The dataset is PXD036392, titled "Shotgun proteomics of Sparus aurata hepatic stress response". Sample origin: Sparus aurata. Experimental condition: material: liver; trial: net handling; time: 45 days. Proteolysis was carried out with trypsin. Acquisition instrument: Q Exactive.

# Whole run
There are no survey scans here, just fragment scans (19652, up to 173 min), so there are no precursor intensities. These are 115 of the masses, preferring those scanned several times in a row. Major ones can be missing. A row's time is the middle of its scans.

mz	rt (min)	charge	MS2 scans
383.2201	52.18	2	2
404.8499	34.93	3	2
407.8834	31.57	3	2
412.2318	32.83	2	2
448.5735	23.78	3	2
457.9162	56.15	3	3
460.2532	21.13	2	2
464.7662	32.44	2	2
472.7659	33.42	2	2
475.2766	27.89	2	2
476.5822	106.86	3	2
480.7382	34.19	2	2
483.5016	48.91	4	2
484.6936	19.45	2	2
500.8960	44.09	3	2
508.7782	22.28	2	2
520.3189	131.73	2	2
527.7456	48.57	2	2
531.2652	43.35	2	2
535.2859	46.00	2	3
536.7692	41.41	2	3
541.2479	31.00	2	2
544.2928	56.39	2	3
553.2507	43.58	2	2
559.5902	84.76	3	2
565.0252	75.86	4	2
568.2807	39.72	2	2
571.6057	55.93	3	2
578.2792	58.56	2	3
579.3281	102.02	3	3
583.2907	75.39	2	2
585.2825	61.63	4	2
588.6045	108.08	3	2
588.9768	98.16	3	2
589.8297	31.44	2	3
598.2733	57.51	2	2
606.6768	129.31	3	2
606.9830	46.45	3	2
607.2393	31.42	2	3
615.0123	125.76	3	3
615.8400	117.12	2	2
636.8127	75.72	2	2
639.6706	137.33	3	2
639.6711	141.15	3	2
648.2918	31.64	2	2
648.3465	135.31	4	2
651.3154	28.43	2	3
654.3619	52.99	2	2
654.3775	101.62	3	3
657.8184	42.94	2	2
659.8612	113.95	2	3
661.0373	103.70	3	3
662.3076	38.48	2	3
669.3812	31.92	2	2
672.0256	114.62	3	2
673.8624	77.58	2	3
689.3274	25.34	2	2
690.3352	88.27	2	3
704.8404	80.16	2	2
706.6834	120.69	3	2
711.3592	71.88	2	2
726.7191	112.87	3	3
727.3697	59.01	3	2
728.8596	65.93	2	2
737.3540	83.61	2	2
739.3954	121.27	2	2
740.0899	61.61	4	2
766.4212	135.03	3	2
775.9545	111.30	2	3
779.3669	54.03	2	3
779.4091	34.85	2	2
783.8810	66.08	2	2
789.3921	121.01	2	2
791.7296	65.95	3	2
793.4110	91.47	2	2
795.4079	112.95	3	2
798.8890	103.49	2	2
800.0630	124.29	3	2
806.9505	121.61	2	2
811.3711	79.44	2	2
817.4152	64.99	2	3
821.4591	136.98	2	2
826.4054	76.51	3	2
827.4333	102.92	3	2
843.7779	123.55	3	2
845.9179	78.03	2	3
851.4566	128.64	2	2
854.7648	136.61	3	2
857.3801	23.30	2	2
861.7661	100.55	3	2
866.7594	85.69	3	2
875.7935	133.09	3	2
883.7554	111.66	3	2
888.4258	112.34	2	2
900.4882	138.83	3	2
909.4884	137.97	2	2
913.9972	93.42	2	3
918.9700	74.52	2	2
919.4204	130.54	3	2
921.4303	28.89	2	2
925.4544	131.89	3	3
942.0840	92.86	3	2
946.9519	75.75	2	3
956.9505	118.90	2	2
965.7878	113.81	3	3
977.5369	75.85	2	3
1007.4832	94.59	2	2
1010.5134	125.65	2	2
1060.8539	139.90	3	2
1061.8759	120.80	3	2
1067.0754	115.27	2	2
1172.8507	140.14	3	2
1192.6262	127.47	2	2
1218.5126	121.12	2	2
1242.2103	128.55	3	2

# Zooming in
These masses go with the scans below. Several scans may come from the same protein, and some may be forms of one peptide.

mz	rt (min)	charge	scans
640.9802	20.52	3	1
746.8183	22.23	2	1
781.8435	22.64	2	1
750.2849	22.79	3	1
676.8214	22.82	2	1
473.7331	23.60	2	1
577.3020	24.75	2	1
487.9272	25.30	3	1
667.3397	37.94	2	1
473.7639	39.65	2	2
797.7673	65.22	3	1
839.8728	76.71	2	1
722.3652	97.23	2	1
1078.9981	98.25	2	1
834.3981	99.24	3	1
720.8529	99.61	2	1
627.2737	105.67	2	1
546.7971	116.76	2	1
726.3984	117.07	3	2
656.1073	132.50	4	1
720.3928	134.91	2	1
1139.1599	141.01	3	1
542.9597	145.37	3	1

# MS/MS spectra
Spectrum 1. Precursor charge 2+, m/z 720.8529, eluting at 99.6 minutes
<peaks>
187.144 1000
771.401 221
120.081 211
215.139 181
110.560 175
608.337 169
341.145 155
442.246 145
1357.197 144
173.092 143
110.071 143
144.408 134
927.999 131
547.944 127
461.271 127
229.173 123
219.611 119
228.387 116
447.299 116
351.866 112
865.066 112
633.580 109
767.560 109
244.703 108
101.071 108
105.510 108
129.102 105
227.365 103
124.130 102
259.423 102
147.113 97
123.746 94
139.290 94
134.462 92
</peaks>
Possible sequences:
1. TLDPNEYFNLSK	90%
Explained peaks:
| m/z | ion |
|---|---|
| 120.081 | Imm-F |
| 129.102 | y1-H2O |
| 147.113 | y1 |
| 187.144 | a2 |
| 215.139 | b2 |
| 341.145 | internal PNE |
| 461.271 | y4 |
| 608.337 | y5 |
| 771.401 | y6 |

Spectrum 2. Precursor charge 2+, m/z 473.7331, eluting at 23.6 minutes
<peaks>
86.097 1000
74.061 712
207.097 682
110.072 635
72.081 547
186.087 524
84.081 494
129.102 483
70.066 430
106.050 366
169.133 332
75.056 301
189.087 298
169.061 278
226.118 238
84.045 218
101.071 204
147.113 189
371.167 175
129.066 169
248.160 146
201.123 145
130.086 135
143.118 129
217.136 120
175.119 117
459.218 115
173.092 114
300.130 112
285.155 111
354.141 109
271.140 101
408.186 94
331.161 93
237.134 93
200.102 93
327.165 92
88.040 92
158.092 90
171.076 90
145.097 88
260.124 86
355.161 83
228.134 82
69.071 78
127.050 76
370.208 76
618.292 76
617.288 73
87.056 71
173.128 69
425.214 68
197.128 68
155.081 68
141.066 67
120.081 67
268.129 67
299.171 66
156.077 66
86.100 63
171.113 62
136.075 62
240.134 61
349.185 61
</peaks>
Possible sequences:
1. GQNAVQAATS	99%
Explained peaks:
| m/z | ion |
|---|---|
| 72.081 | Imm-V |
| 74.061 | Imm-T |
| 84.045 | Imm-Q-NH3 |
| 87.056 | Imm-N |
| 88.040 | y1-H2O |
| 101.071 | Imm-Q |
| 106.050 | y1 |
| 158.092 | a2 |
| 169.061 | b2-NH3 |
| 186.087 | b2 |
| 189.087 | y2-H2O |
| 207.097 | y2 |
| 260.124 | y3-H2O |
| 271.140 | internal QAA |
| 285.155 | internal NAV |
| 299.171 | internal AVQ |
| 300.130 | b3 |
| 331.161 | y4-H2O |
| 354.141 | b4-NH3 |
| 370.208 | internal AVQA |
| 371.167 | b4 |
| 459.218 | y5-H2O |

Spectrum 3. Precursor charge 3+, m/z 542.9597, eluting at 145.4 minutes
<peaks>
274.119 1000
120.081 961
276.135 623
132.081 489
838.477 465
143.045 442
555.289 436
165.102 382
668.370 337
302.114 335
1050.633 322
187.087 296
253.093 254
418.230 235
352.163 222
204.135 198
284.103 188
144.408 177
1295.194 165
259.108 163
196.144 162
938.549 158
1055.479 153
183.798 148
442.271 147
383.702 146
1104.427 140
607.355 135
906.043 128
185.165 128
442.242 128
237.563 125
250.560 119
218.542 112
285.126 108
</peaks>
Possible sequences:
1. DWFQLVGLIHDVGK	99%
Explained peaks:
| m/z | ion |
|---|---|
| 120.081 | Imm-F |
| 204.135 | y2 |
| 253.093 | internal HD |
| 274.119 | a2 |
| 276.135 | internal FQ |
| 284.103 | b2-H2O |
| 302.114 | b2 |
| 352.163 | internal HDV |
| 418.230 | y4 |
| 555.289 | y5 |
| 668.370 | y6 |
| 838.477 | y8 |
| 1050.633 | y10 |

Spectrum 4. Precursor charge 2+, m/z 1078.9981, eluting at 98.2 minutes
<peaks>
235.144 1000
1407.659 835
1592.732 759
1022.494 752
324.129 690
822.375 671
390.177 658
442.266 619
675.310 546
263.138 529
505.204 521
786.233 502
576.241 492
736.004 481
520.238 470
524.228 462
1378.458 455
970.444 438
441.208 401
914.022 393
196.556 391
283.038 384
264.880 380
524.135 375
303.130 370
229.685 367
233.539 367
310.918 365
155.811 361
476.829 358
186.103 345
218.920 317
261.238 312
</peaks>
Possible sequences:
1. YVSSGAGGAAAQDSLFVADHAY	90%
Explained peaks:
| m/z | ion |
|---|---|
| 235.144 | a2 |
| 263.138 | b2 |
| 303.130 | internal SSGA |
| 324.129 | internal ADH |
| 390.177 | y3 |
| 505.204 | y4 |
| 576.241 | y5 |
| 675.310 | y6 |
| 822.375 | y7 |
| 1022.494 | y9 |
| 1407.659 | y13 |
| 1592.732 | y16 |

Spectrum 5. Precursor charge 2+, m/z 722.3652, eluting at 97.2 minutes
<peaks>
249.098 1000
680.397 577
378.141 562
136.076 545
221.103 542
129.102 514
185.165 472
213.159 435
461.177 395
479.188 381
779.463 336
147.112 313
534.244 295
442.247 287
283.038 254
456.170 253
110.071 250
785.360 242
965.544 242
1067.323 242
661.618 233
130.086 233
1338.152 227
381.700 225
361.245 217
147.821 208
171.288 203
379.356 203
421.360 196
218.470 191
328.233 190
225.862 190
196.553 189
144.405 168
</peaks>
Possible sequences:
1. [Gln->pyro-Glu]-QHETWVGVYTLK	99%
Explained peaks:
| m/z | ion |
|---|---|
| 110.071 | Imm-H |
| 129.102 | y1-H2O |
| 130.086 | y1-NH3 |
| 136.076 | Imm-Y |
| 147.112 | y1 |
| 221.103 | a2 |
| 249.098 | b2 |
| 361.245 | y3 |
| 378.141 | b3 |
| 442.247 | internal WVGV |
| 461.177 | b4-H2O |
| 479.188 | b4 |
| 680.397 | y6 |
| 779.463 | y7 |
| 965.544 | y8 |

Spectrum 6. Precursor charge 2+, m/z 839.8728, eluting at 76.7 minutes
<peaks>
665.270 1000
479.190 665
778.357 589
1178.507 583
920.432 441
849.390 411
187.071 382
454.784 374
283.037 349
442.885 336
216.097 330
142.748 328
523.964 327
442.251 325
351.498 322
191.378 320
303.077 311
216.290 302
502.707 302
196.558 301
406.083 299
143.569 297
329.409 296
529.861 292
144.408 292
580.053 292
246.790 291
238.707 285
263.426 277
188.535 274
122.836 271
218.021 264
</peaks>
Possible sequences:
1. ADSQVEEAAIWGC[Carbamidomethyl]DK	99%
Explained peaks:
| m/z | ion |
|---|---|
| 187.071 | b2 |
| 479.190 | y4 |
| 665.270 | y5 |
| 778.357 | y6 |
| 849.390 | y7 |
| 920.432 | y8 |
| 1178.507 | y10 |

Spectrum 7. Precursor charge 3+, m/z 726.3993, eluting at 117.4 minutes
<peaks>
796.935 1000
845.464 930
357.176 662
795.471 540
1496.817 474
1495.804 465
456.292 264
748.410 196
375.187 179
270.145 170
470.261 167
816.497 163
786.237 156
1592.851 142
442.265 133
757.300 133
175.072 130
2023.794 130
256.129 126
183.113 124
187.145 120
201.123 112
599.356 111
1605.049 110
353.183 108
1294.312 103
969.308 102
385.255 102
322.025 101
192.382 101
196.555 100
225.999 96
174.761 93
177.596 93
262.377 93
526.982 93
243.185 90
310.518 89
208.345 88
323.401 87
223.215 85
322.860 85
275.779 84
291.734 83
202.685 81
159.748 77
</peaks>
Possible sequences:
1. SSVTIPPPAC[Carbamidomethyl]MLKPLEAPLR	90%
Explained peaks:
| m/z | ion |
|---|---|
| 175.072 | b2 |
| 183.113 | internal VT-H2O |
| 201.123 | internal VT |
| 256.129 | b3-H2O |
| 357.176 | b4-H2O |
| 375.187 | b4 |
| 385.255 | y3 |
| 456.292 | y4 |
| 470.261 | b5-H2O |
| 748.410 | y13(2+) |
| 795.471 | y7 |
| 796.935 | b15(2+) |
| 845.464 | y15(2+) |
| 1495.804 | y13 |
| 1496.817 | y13 M+1 |
| 1592.851 | b15 |

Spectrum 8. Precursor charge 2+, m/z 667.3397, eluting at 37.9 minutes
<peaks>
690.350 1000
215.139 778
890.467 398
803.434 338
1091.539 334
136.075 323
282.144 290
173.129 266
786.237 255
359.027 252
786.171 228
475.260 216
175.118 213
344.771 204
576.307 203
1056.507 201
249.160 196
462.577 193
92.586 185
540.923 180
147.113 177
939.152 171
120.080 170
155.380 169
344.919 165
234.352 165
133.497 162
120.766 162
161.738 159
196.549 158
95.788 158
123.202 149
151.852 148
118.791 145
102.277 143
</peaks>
Possible sequences:
1. ELGGSSLNTNSVR	99%
Explained peaks:
| m/z | ion |
|---|---|
| 175.118 | y1 |
| 215.139 | a2 |
| 282.144 | b3-H2O |
| 475.260 | y4 |
| 576.307 | y5 |
| 690.350 | y6 |
| 803.434 | y7 |
| 890.467 | y8 |
| 1091.539 | y11 |

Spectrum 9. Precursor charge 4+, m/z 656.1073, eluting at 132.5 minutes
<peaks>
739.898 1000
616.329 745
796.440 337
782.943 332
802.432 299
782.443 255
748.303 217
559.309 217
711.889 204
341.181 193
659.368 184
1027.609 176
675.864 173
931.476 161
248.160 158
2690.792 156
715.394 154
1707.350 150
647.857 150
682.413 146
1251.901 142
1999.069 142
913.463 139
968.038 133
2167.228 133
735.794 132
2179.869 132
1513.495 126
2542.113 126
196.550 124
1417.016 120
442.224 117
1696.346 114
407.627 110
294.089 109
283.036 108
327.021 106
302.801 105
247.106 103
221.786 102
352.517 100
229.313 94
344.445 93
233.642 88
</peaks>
Possible sequences:
1. FRPFPLVLGHEGAGIVESVGPDVTK	90%
Explained peaks:
| m/z | ion |
|---|---|
| 248.160 | y2 |
| 341.181 | internal SVGP |
| 559.309 | y5 |
| 616.329 | y6 |
| 675.864 | b12(2+) |
| 715.394 | y7 |
| 739.898 | b14(2+) |
| 796.440 | b15(2+) |
| 802.432 | y8 |
| 913.463 | y9-H2O |
| 931.476 | y9 |
| 1027.609 | b9 |

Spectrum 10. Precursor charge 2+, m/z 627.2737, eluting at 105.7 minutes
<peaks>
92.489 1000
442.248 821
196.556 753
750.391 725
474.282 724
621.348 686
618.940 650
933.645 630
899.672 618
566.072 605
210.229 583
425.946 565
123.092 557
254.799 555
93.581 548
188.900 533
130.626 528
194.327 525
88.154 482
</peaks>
Possible sequences:
1. DSDDAEFLWR	90%
Explained peaks:
| m/z | ion |
|---|---|
| 474.282 | y3 |
| 621.348 | y4 |
| 750.391 | y5 |

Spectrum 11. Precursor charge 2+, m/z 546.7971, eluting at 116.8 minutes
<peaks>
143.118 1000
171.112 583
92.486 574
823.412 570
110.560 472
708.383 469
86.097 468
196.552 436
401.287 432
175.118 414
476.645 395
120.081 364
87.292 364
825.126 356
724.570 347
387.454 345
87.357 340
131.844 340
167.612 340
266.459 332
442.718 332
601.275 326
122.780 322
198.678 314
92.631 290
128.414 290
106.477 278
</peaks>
Possible sequences:
1. GLVDC[Carbamidomethyl]FLIR	99%
Explained peaks:
| m/z | ion |
|---|---|
| 86.097 | Imm-L/I |
| 120.081 | Imm-F |
| 143.118 | a2 |
| 171.112 | b2 |
| 175.118 | y1 |
| 401.287 | y3 |
| 708.383 | y5 |
| 823.412 | y6 |

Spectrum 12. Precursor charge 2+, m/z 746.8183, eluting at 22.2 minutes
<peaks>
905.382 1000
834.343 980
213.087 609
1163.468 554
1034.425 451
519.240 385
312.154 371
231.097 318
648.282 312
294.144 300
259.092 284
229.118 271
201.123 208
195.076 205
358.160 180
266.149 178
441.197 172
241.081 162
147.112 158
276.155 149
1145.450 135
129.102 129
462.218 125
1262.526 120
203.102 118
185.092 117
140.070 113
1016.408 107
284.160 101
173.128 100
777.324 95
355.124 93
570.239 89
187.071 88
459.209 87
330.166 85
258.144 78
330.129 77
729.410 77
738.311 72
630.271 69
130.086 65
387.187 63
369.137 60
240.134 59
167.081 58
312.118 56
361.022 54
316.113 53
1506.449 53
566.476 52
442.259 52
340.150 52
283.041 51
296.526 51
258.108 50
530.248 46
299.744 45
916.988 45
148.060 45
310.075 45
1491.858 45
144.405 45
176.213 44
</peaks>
Possible sequences:
1. ETVEEAGEEGGEEK	99%
Explained peaks:
| m/z | ion |
|---|---|
| 129.102 | y1-H2O |
| 130.086 | y1-NH3 |
| 147.112 | y1 |
| 173.128 | internal TV-CO |
| 187.071 | internal GE |
| 201.123 | internal TV |
| 203.102 | a2 |
| 213.087 | b2-H2O |
| 229.118 | internal VE |
| 231.097 | b2 |
| 241.081 | internal EE-H2O |
| 258.108 | internal EAG |
| 258.144 | y2-H2O |
| 259.092 | internal EE |
| 276.155 | y2 |
| 312.118 | internal EEA-H2O |
| 312.154 | b3-H2O |
| 316.113 | internal GEE |
| 330.129 | internal EEA |
| 330.166 | b3 |
| 340.150 | internal VEE-H2O |
| 358.160 | internal VEE |
| 387.187 | y3-H2O |
| 441.197 | b4-H2O |
| 459.209 | b4 |
| 462.218 | y4 |
| 519.240 | y5 |
| 570.239 | b5-H2O |
| 630.271 | y6-H2O |
| 648.282 | y6 |
| 777.324 | y7 |
| 834.343 | y8 |
| 905.382 | y9 |
| 1016.408 | y10-H2O |
| 1034.425 | y10 |
| 1145.450 | y11-H2O |
| 1163.468 | y11 |
| 1262.526 | y12 |

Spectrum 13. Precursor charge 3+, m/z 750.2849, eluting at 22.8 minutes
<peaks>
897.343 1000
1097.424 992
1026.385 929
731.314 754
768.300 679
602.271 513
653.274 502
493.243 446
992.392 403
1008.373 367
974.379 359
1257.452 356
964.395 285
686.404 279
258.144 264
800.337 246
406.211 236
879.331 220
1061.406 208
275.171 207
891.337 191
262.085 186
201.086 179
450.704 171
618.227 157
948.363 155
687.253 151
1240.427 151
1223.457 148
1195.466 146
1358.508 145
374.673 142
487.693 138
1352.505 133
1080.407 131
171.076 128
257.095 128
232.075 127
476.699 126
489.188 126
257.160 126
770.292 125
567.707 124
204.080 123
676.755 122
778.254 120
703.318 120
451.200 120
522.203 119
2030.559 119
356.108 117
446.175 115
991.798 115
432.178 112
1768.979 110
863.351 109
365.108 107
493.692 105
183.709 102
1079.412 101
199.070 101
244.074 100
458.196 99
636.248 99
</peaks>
Possible sequences:
1. LC[Carbamidomethyl]RGDEC[Carbamidomethyl]TC[Carbamidomethyl]AEEDC[Carbamidomethyl]SMQK	99%
Explained peaks:
| m/z | ion |
|---|---|
| 201.086 | internal AE |
| 204.080 | internal C[Carbamidomethyl]A-CO |
| 232.075 | internal C[Carbamidomethyl]A |
| 244.074 | internal C[Carbamidomethyl]T-H2O |
| 257.160 | y2-H2O |
| 258.144 | y2-NH3 |
| 262.085 | internal C[Carbamidomethyl]T |
| 275.171 | y2 |
| 406.211 | y3 |
| 446.175 | b7(2+) |
| 458.196 | internal RGDE |
| 487.693 | b8-H2O(2+) |
| 489.188 | internal C[Carbamidomethyl]RGD |
| 493.243 | y4 |
| 567.707 | b9-H2O(2+) |
| 602.271 | b5 |
| 636.248 | y5-NH3 |
| 653.274 | y5 |
| 676.755 | b11(2+) |
| 703.318 | a6 |
| 731.314 | b6 |
| 768.300 | y6 |
| 863.351 | a7 |
| 879.331 | y7-H2O |
| 891.337 | b7 |
| 897.343 | y7 |
| 964.395 | a8 |
| 974.379 | b8-H2O |
| 992.392 | b8 |
| 1008.373 | y8-H2O |
| 1026.385 | y8 |
| 1079.412 | y9-H2O |
| 1080.407 | y9-H2O M+1 |
| 1097.424 | y9 |
| 1195.466 | a10 |
| 1223.457 | b10 |
| 1240.427 | y10-NH3 |
| 1257.452 | y10 |
| 1352.505 | b11 |
| 1358.508 | y11 |

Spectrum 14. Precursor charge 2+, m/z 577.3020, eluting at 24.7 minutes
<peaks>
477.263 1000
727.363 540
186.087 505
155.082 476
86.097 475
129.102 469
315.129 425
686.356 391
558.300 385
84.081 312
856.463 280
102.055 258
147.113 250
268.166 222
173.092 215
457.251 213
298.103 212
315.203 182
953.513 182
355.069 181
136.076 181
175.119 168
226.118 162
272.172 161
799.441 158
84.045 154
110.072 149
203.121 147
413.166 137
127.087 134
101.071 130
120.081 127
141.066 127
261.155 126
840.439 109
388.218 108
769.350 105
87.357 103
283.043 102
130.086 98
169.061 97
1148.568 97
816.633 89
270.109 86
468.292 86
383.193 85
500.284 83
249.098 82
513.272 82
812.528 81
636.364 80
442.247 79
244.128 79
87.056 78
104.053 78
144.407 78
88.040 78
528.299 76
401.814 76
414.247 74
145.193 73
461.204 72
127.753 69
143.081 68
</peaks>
Possible sequences:
1. AEPGLQTGQPR	99%
Explained peaks:
| m/z | ion |
|---|---|
| 84.045 | Imm-E-H2O |
| 86.097 | Imm-L/I |
| 101.071 | Imm-Q |
| 102.055 | Imm-E |
| 173.092 | a2 |
| 175.119 | y1 |
| 268.166 | internal PGL |
| 272.172 | y2 |
| 457.251 | y4 |
| 477.263 | y9(2+) |
| 558.300 | y5 |
| 686.356 | y6 |
| 799.441 | y7 |
| 856.463 | y8 |
| 953.513 | y9 |

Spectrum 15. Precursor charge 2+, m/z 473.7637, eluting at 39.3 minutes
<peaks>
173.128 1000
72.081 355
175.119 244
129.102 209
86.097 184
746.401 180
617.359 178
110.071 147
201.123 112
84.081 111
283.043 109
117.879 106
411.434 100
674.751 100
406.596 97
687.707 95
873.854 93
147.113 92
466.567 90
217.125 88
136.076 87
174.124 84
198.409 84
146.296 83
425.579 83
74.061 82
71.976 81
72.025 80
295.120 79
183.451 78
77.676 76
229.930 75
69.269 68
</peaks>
Possible sequences: unassigned

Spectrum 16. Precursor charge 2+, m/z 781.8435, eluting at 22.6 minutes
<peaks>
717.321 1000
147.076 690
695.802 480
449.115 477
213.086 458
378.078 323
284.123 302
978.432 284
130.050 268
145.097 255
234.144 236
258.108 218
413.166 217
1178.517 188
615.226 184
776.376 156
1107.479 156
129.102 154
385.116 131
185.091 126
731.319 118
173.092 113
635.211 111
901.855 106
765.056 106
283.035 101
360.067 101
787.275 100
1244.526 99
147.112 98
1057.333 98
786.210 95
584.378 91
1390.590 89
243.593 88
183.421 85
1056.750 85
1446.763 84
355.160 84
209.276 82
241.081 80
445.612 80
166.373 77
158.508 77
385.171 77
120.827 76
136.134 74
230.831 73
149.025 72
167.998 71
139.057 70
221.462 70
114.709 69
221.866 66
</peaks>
Possible sequences:
1. TAPDAESDGDKVTEQ	99%
Explained peaks:
| m/z | ion |
|---|---|
| 130.050 | y1-NH3 |
| 145.097 | a2 |
| 147.076 | y1 |
| 173.092 | b2 |
| 258.108 | y2-H2O |
| 284.123 | internal APD |
| 355.160 | internal APDA |
| 385.171 | b4 |
| 413.166 | internal PDAE |
| 615.226 | internal PDAESD |
| 695.802 | y13(2+) |
| 731.319 | y14(2+) |
| 776.376 | y7 |
| 978.432 | y9 |
| 1107.479 | y10 |
| 1178.517 | y11 |
| 1390.590 | y13 |

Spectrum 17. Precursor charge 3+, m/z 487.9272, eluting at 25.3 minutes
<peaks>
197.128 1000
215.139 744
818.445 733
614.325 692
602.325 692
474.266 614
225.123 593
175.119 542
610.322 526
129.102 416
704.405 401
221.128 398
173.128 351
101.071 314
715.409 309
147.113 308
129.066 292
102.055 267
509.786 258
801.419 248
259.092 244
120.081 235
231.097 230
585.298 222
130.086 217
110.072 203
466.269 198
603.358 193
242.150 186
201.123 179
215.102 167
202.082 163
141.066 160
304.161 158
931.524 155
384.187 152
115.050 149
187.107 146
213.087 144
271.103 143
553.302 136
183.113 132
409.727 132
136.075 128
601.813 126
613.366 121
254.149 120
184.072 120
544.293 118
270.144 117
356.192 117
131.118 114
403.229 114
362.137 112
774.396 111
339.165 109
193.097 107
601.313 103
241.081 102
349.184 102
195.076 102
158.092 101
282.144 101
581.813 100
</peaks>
Against scan 8, this peptide measures about 128.09 Da heavier. Shifted by that mass: scan 8's y4 to 603.358 (y5 here), y5 to 704.405 (y6 here), y6 to 818.445 (y7 here), y7 to 931.524 (y8 here).
Possible sequences:
1. ELGGSSLNTNSVRK	99%
Explained peaks:
| m/z | ion |
|---|---|
| 102.055 | a1 |
| 129.102 | y1-H2O |
| 130.086 | y1-NH3 |
| 147.113 | y1 |
| 184.072 | internal GGS-H2O |
| 202.082 | internal GGS |
| 215.139 | a2 |
| 225.123 | b2-H2O |
| 282.144 | b3-H2O |
| 339.165 | b4-H2O |
| 409.727 | y7(2+) |
| 466.269 | y8(2+) |
| 509.786 | y9(2+) |
| 544.293 | y10-H2O(2+) |
| 553.302 | y10(2+) |
| 581.813 | y11(2+) |
| 601.313 | y12-H2O(2+) |
| 601.813 | y12-NH3(2+) |
| 603.358 | y5 |
| 610.322 | y12(2+) |
| 704.405 | y6 |
| 801.419 | y7-NH3 |
| 818.445 | y7 |
| 931.524 | y8 |

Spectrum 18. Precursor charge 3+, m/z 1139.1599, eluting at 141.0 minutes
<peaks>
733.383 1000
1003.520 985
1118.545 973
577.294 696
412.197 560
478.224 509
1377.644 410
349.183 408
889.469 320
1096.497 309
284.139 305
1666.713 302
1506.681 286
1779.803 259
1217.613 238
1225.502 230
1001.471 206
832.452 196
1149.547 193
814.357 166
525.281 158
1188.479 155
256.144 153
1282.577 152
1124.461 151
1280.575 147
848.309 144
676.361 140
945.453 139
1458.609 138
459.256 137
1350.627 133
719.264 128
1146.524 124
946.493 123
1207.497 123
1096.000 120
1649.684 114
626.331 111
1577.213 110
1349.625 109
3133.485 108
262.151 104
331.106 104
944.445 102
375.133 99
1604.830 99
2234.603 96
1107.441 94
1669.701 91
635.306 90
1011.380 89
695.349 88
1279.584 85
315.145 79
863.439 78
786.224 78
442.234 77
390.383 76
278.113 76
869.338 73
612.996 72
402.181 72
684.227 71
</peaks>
Possible sequences:
1. MNEDTGAEYLTPWQLC[Carbamidomethyl]EC[Carbamidomethyl]VDGGGVGVVESSR	90%
Explained peaks:
| m/z | ion |
|---|---|
| 256.144 | internal PW-CO |
| 262.151 | y2 |
| 284.139 | internal PW |
| 315.145 | internal WQ |
| 349.183 | y3 |
| 375.133 | b3 |
| 402.181 | internal QLC[Carbamidomethyl] |
| 412.197 | internal PWQ |
| 478.224 | y4 |
| 525.281 | internal PWQL |
| 577.294 | y5 |
| 676.361 | y6 |
| 719.264 | b7 |
| 733.383 | y7 |
| 814.357 | internal PWQLC[Carbamidomethyl]E |
| 832.452 | y8 |
| 848.309 | b8 |
| 889.469 | y9 |
| 946.493 | y10 |
| 1003.520 | y11 |
| 1011.380 | b9 |
| 1096.000 | y20(2+) |
| 1096.497 | y20(2+) M+1 |
| 1118.545 | y12 |
| 1124.461 | b10 |
| 1146.524 | y21(2+) |
| 1207.497 | b11-H2O |
| 1217.613 | y13 |
| 1225.502 | b11 |
| 1377.644 | y14 |
| 1506.681 | y15 |
| 1649.684 | y16-NH3 |
| 1666.713 | y16 |
| 1779.803 | y17 |

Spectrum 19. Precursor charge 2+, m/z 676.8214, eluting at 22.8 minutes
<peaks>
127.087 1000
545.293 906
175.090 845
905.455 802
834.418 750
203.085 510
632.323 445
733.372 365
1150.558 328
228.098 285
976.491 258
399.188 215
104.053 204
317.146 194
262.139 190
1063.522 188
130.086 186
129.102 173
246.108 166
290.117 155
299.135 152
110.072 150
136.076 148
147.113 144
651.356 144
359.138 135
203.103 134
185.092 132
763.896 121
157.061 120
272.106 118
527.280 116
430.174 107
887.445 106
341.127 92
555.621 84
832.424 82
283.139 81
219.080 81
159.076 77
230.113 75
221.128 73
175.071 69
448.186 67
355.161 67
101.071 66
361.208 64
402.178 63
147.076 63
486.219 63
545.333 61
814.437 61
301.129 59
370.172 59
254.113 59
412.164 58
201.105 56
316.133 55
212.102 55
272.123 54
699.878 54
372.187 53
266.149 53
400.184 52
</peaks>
Possible sequences:
1. AMSSAATTSPSVDK	99%
Explained peaks:
| m/z | ion |
|---|---|
| 104.053 | Imm-M |
| 129.102 | y1-H2O |
| 130.086 | y1-NH3 |
| 147.076 | internal SS-CO |
| 147.113 | y1 |
| 157.061 | internal SS-H2O |
| 159.076 | internal SA |
| 175.071 | internal SS |
| 175.090 | a2 |
| 185.092 | internal SP |
| 203.085 | b2 |
| 203.103 | internal TT |
| 212.102 | internal SAA-H2O |
| 219.080 | internal MS |
| 228.098 | internal SSA-H2O |
| 230.113 | internal SAA |
| 246.108 | internal SSA |
| 254.113 | internal SPS-H2O |
| 262.139 | y2 |
| 272.106 | b3-H2O |
| 272.123 | internal SPS |
| 290.117 | b3 |
| 317.146 | internal SSAA |
| 359.138 | b4-H2O |
| 361.208 | y3 |
| 399.188 | internal PSVD |
| 430.174 | b5-H2O |
| 448.186 | b5 |
| 527.280 | y5-H2O |
| 545.293 | y5 |
| 632.323 | y6 |
| 733.372 | y7 |
| 834.418 | y8 |
| 887.445 | y9-H2O |
| 905.455 | y9 |
| 976.491 | y10 |
| 1063.522 | y11 |
| 1150.558 | y12 |

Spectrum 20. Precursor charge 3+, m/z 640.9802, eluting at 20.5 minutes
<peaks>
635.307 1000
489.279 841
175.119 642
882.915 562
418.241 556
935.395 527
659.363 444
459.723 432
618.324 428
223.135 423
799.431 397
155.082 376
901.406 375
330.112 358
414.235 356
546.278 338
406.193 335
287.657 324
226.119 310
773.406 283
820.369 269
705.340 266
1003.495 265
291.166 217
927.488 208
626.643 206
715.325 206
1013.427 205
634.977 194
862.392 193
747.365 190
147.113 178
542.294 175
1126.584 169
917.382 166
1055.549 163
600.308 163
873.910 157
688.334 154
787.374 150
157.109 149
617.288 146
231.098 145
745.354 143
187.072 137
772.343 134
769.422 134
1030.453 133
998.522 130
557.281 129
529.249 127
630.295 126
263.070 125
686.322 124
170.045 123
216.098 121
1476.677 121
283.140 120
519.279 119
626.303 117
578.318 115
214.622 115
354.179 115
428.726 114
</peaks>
Possible sequences:
1. RFQNINTENTEENRR	99%
Explained peaks:
| m/z | ion |
|---|---|
| 157.109 | y1-H2O |
| 175.119 | y1 |
| 214.622 | y3-NH3(2+) |
| 216.098 | internal NT |
| 223.135 | y3(2+) |
| 231.098 | internal TE |
| 287.657 | y4(2+) |
| 428.726 | b7-H2O(2+) |
| 459.723 | y7(2+) |
| 529.249 | b4-NH3 |
| 546.278 | b4 |
| 557.281 | y4-NH3 |
| 634.977 | p-H2O(3+) |
| 635.307 | p-NH3(3+) |
| 659.363 | b5 |
| 686.322 | y5-NH3 |
| 688.334 | y11(2+) |
| 745.354 | y12(2+) |
| 773.406 | b6 |
| 787.374 | y6-NH3 |
| 873.910 | b14(2+) |
| 882.915 | y14(2+) |
| 901.406 | y7-NH3 |
| 1003.495 | b8 |
| 1030.453 | y8-NH3 |
| 1476.677 | b12 |
Probably co-isolated: KQEEAEGEADKTEEQDEEAGSVR/4 at m/z 641.79, with y4 418.241, y5 489.279, y6 618.324, b6 715.325, y7 747.365, b7 772.343, y8 862.392

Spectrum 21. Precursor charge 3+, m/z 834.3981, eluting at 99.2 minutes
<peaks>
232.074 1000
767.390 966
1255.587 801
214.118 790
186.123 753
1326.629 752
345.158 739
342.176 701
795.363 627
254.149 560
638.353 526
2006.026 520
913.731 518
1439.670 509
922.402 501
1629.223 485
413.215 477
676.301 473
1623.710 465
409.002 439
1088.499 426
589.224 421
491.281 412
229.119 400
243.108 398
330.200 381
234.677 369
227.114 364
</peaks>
Possible sequences: unassigned

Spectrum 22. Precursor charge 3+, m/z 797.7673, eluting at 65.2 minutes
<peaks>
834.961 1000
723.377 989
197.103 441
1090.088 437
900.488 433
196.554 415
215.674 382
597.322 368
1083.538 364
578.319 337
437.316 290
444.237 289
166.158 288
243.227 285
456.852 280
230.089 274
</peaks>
Possible sequences:
1. GRPPLSDPGVPVYRPATLNTQR	60%
Explained peaks:
| m/z | ion |
|---|---|
| 197.103 | b2-NH3 |
| 578.319 | b12-NH3(2+) |
| 723.377 | b7 |
| 834.961 | y15(2+) |
| 900.488 | y8 |

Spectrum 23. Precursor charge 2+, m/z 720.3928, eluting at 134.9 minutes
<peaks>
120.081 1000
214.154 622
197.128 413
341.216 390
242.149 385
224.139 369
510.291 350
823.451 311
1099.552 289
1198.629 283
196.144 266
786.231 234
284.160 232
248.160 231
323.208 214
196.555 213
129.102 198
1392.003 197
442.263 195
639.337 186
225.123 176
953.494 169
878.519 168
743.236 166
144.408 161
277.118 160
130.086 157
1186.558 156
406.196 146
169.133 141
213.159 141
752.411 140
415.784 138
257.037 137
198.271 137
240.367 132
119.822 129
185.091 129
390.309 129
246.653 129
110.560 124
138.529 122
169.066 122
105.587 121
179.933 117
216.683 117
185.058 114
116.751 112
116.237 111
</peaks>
Possible sequences:
1. QLVFEALEYVTK	99%
Explained peaks:
| m/z | ion |
|---|---|
| 120.081 | Imm-F |
| 129.102 | y1-H2O |
| 130.086 | y1-NH3 |
| 213.159 | internal LV |
| 214.154 | a2 |
| 224.139 | b2-H2O |
| 225.123 | b2-NH3 |
| 242.149 | b2 |
| 248.160 | y2 |
| 277.118 | internal FE |
| 323.208 | b3-H2O |
| 341.216 | b3 |
| 406.196 | internal LEY |
| 510.291 | y4 |
| 639.337 | y5 |
| 752.411 | y6 |
| 823.451 | y7 |
| 1099.552 | y9 |
| 1198.629 | y10 |

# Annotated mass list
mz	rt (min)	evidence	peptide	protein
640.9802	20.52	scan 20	RFQNINTENTEENRR	ALDOA
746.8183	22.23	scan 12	ETVEEAGEEGGEEK	CAVIN1
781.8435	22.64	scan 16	TAPDAESDGDKVTEQ	MTHFSD
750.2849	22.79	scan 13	LC[Carbamidomethyl]RGDEC[Carbamidomethyl]TC[Carbamidomethyl]AEEDC[Carbamidomethyl]SMQK	Complement C3-like (A0A671YR33)
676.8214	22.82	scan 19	AMSSAATTSPSVDK	PPP2R5E
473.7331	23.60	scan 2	GQNAVQAATS	RPS2
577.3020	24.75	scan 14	AEPGLQTGQPR	MTHFSD
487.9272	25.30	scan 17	ELGGSSLNTNSVRK	TXNRD1
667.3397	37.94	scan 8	ELGGSSLNTNSVR	TXNRD1
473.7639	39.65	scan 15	unassigned	-
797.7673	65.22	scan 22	GRPPLSDPGVPVYRPATLNTQR (uncertain)	CHDH, if the peptide is right
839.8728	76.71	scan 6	ADSQVEEAAIWGC[Carbamidomethyl]DK	Profilin (A0A671WUP5)
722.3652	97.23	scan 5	[Gln->pyro-Glu]-QHETWVGVYTLK	EPDR1
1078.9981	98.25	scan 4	YVSSGAGGAAAQDSLFVADHAY	ALDOA
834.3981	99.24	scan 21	unassigned	-
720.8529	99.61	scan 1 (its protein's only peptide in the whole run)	TLDPNEYFNLSK	NDUFB4 (rests on one peptide)
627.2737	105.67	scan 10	DSDDAEFLWR	rmdn1
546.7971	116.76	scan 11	GLVDC[Carbamidomethyl]FLIR	Cytochrome P450 2K1-like (A0A671YLX0)
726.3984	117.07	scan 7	SSVTIPPPAC[Carbamidomethyl]MLKPLEAPLR	AGXT
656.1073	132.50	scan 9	FRPFPLVLGHEGAGIVESVGPDVTK	Alcohol dehydrogenase 5-like (A0A671YHK2)
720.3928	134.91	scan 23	QLVFEALEYVTK	rmdn1
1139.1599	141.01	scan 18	MNEDTGAEYLTPWQLC[Carbamidomethyl]EC[Carbamidomethyl]VDGGGVGVVESSR	PTGR2
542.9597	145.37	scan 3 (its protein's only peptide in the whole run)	DWFQLVGLIHDVGK	MIOX (rests on one peptide)

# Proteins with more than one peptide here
- Scans 4 and 20: 2 peptides of Fructose-bisphosphate aldolase (ALDOA, A0A671VEZ0). These scans cover residues 43-57 and 343-364 of its 364 residues.
- Scans 8 and 17: 2 peptides of Thioredoxin reductase 1, cytoplasmic (TXNRD1, A0A671WLF3). These scans cover residues 55-68 of its 513 residues.
- Scans 10 and 23: 2 peptides of Regulator of microtubule dynamics protein 1 (rmdn1, A0A671Z1W6). These scans cover residues 104-113 and 134-145 of its 311 residues.
- Scans 14 and 16: 2 peptides of Methenyltetrahydrofolate synthase domain-containing protein (MTHFSD, A0A671V0J5). These scans cover residues 265-275 and 461-475 of its 475 residues.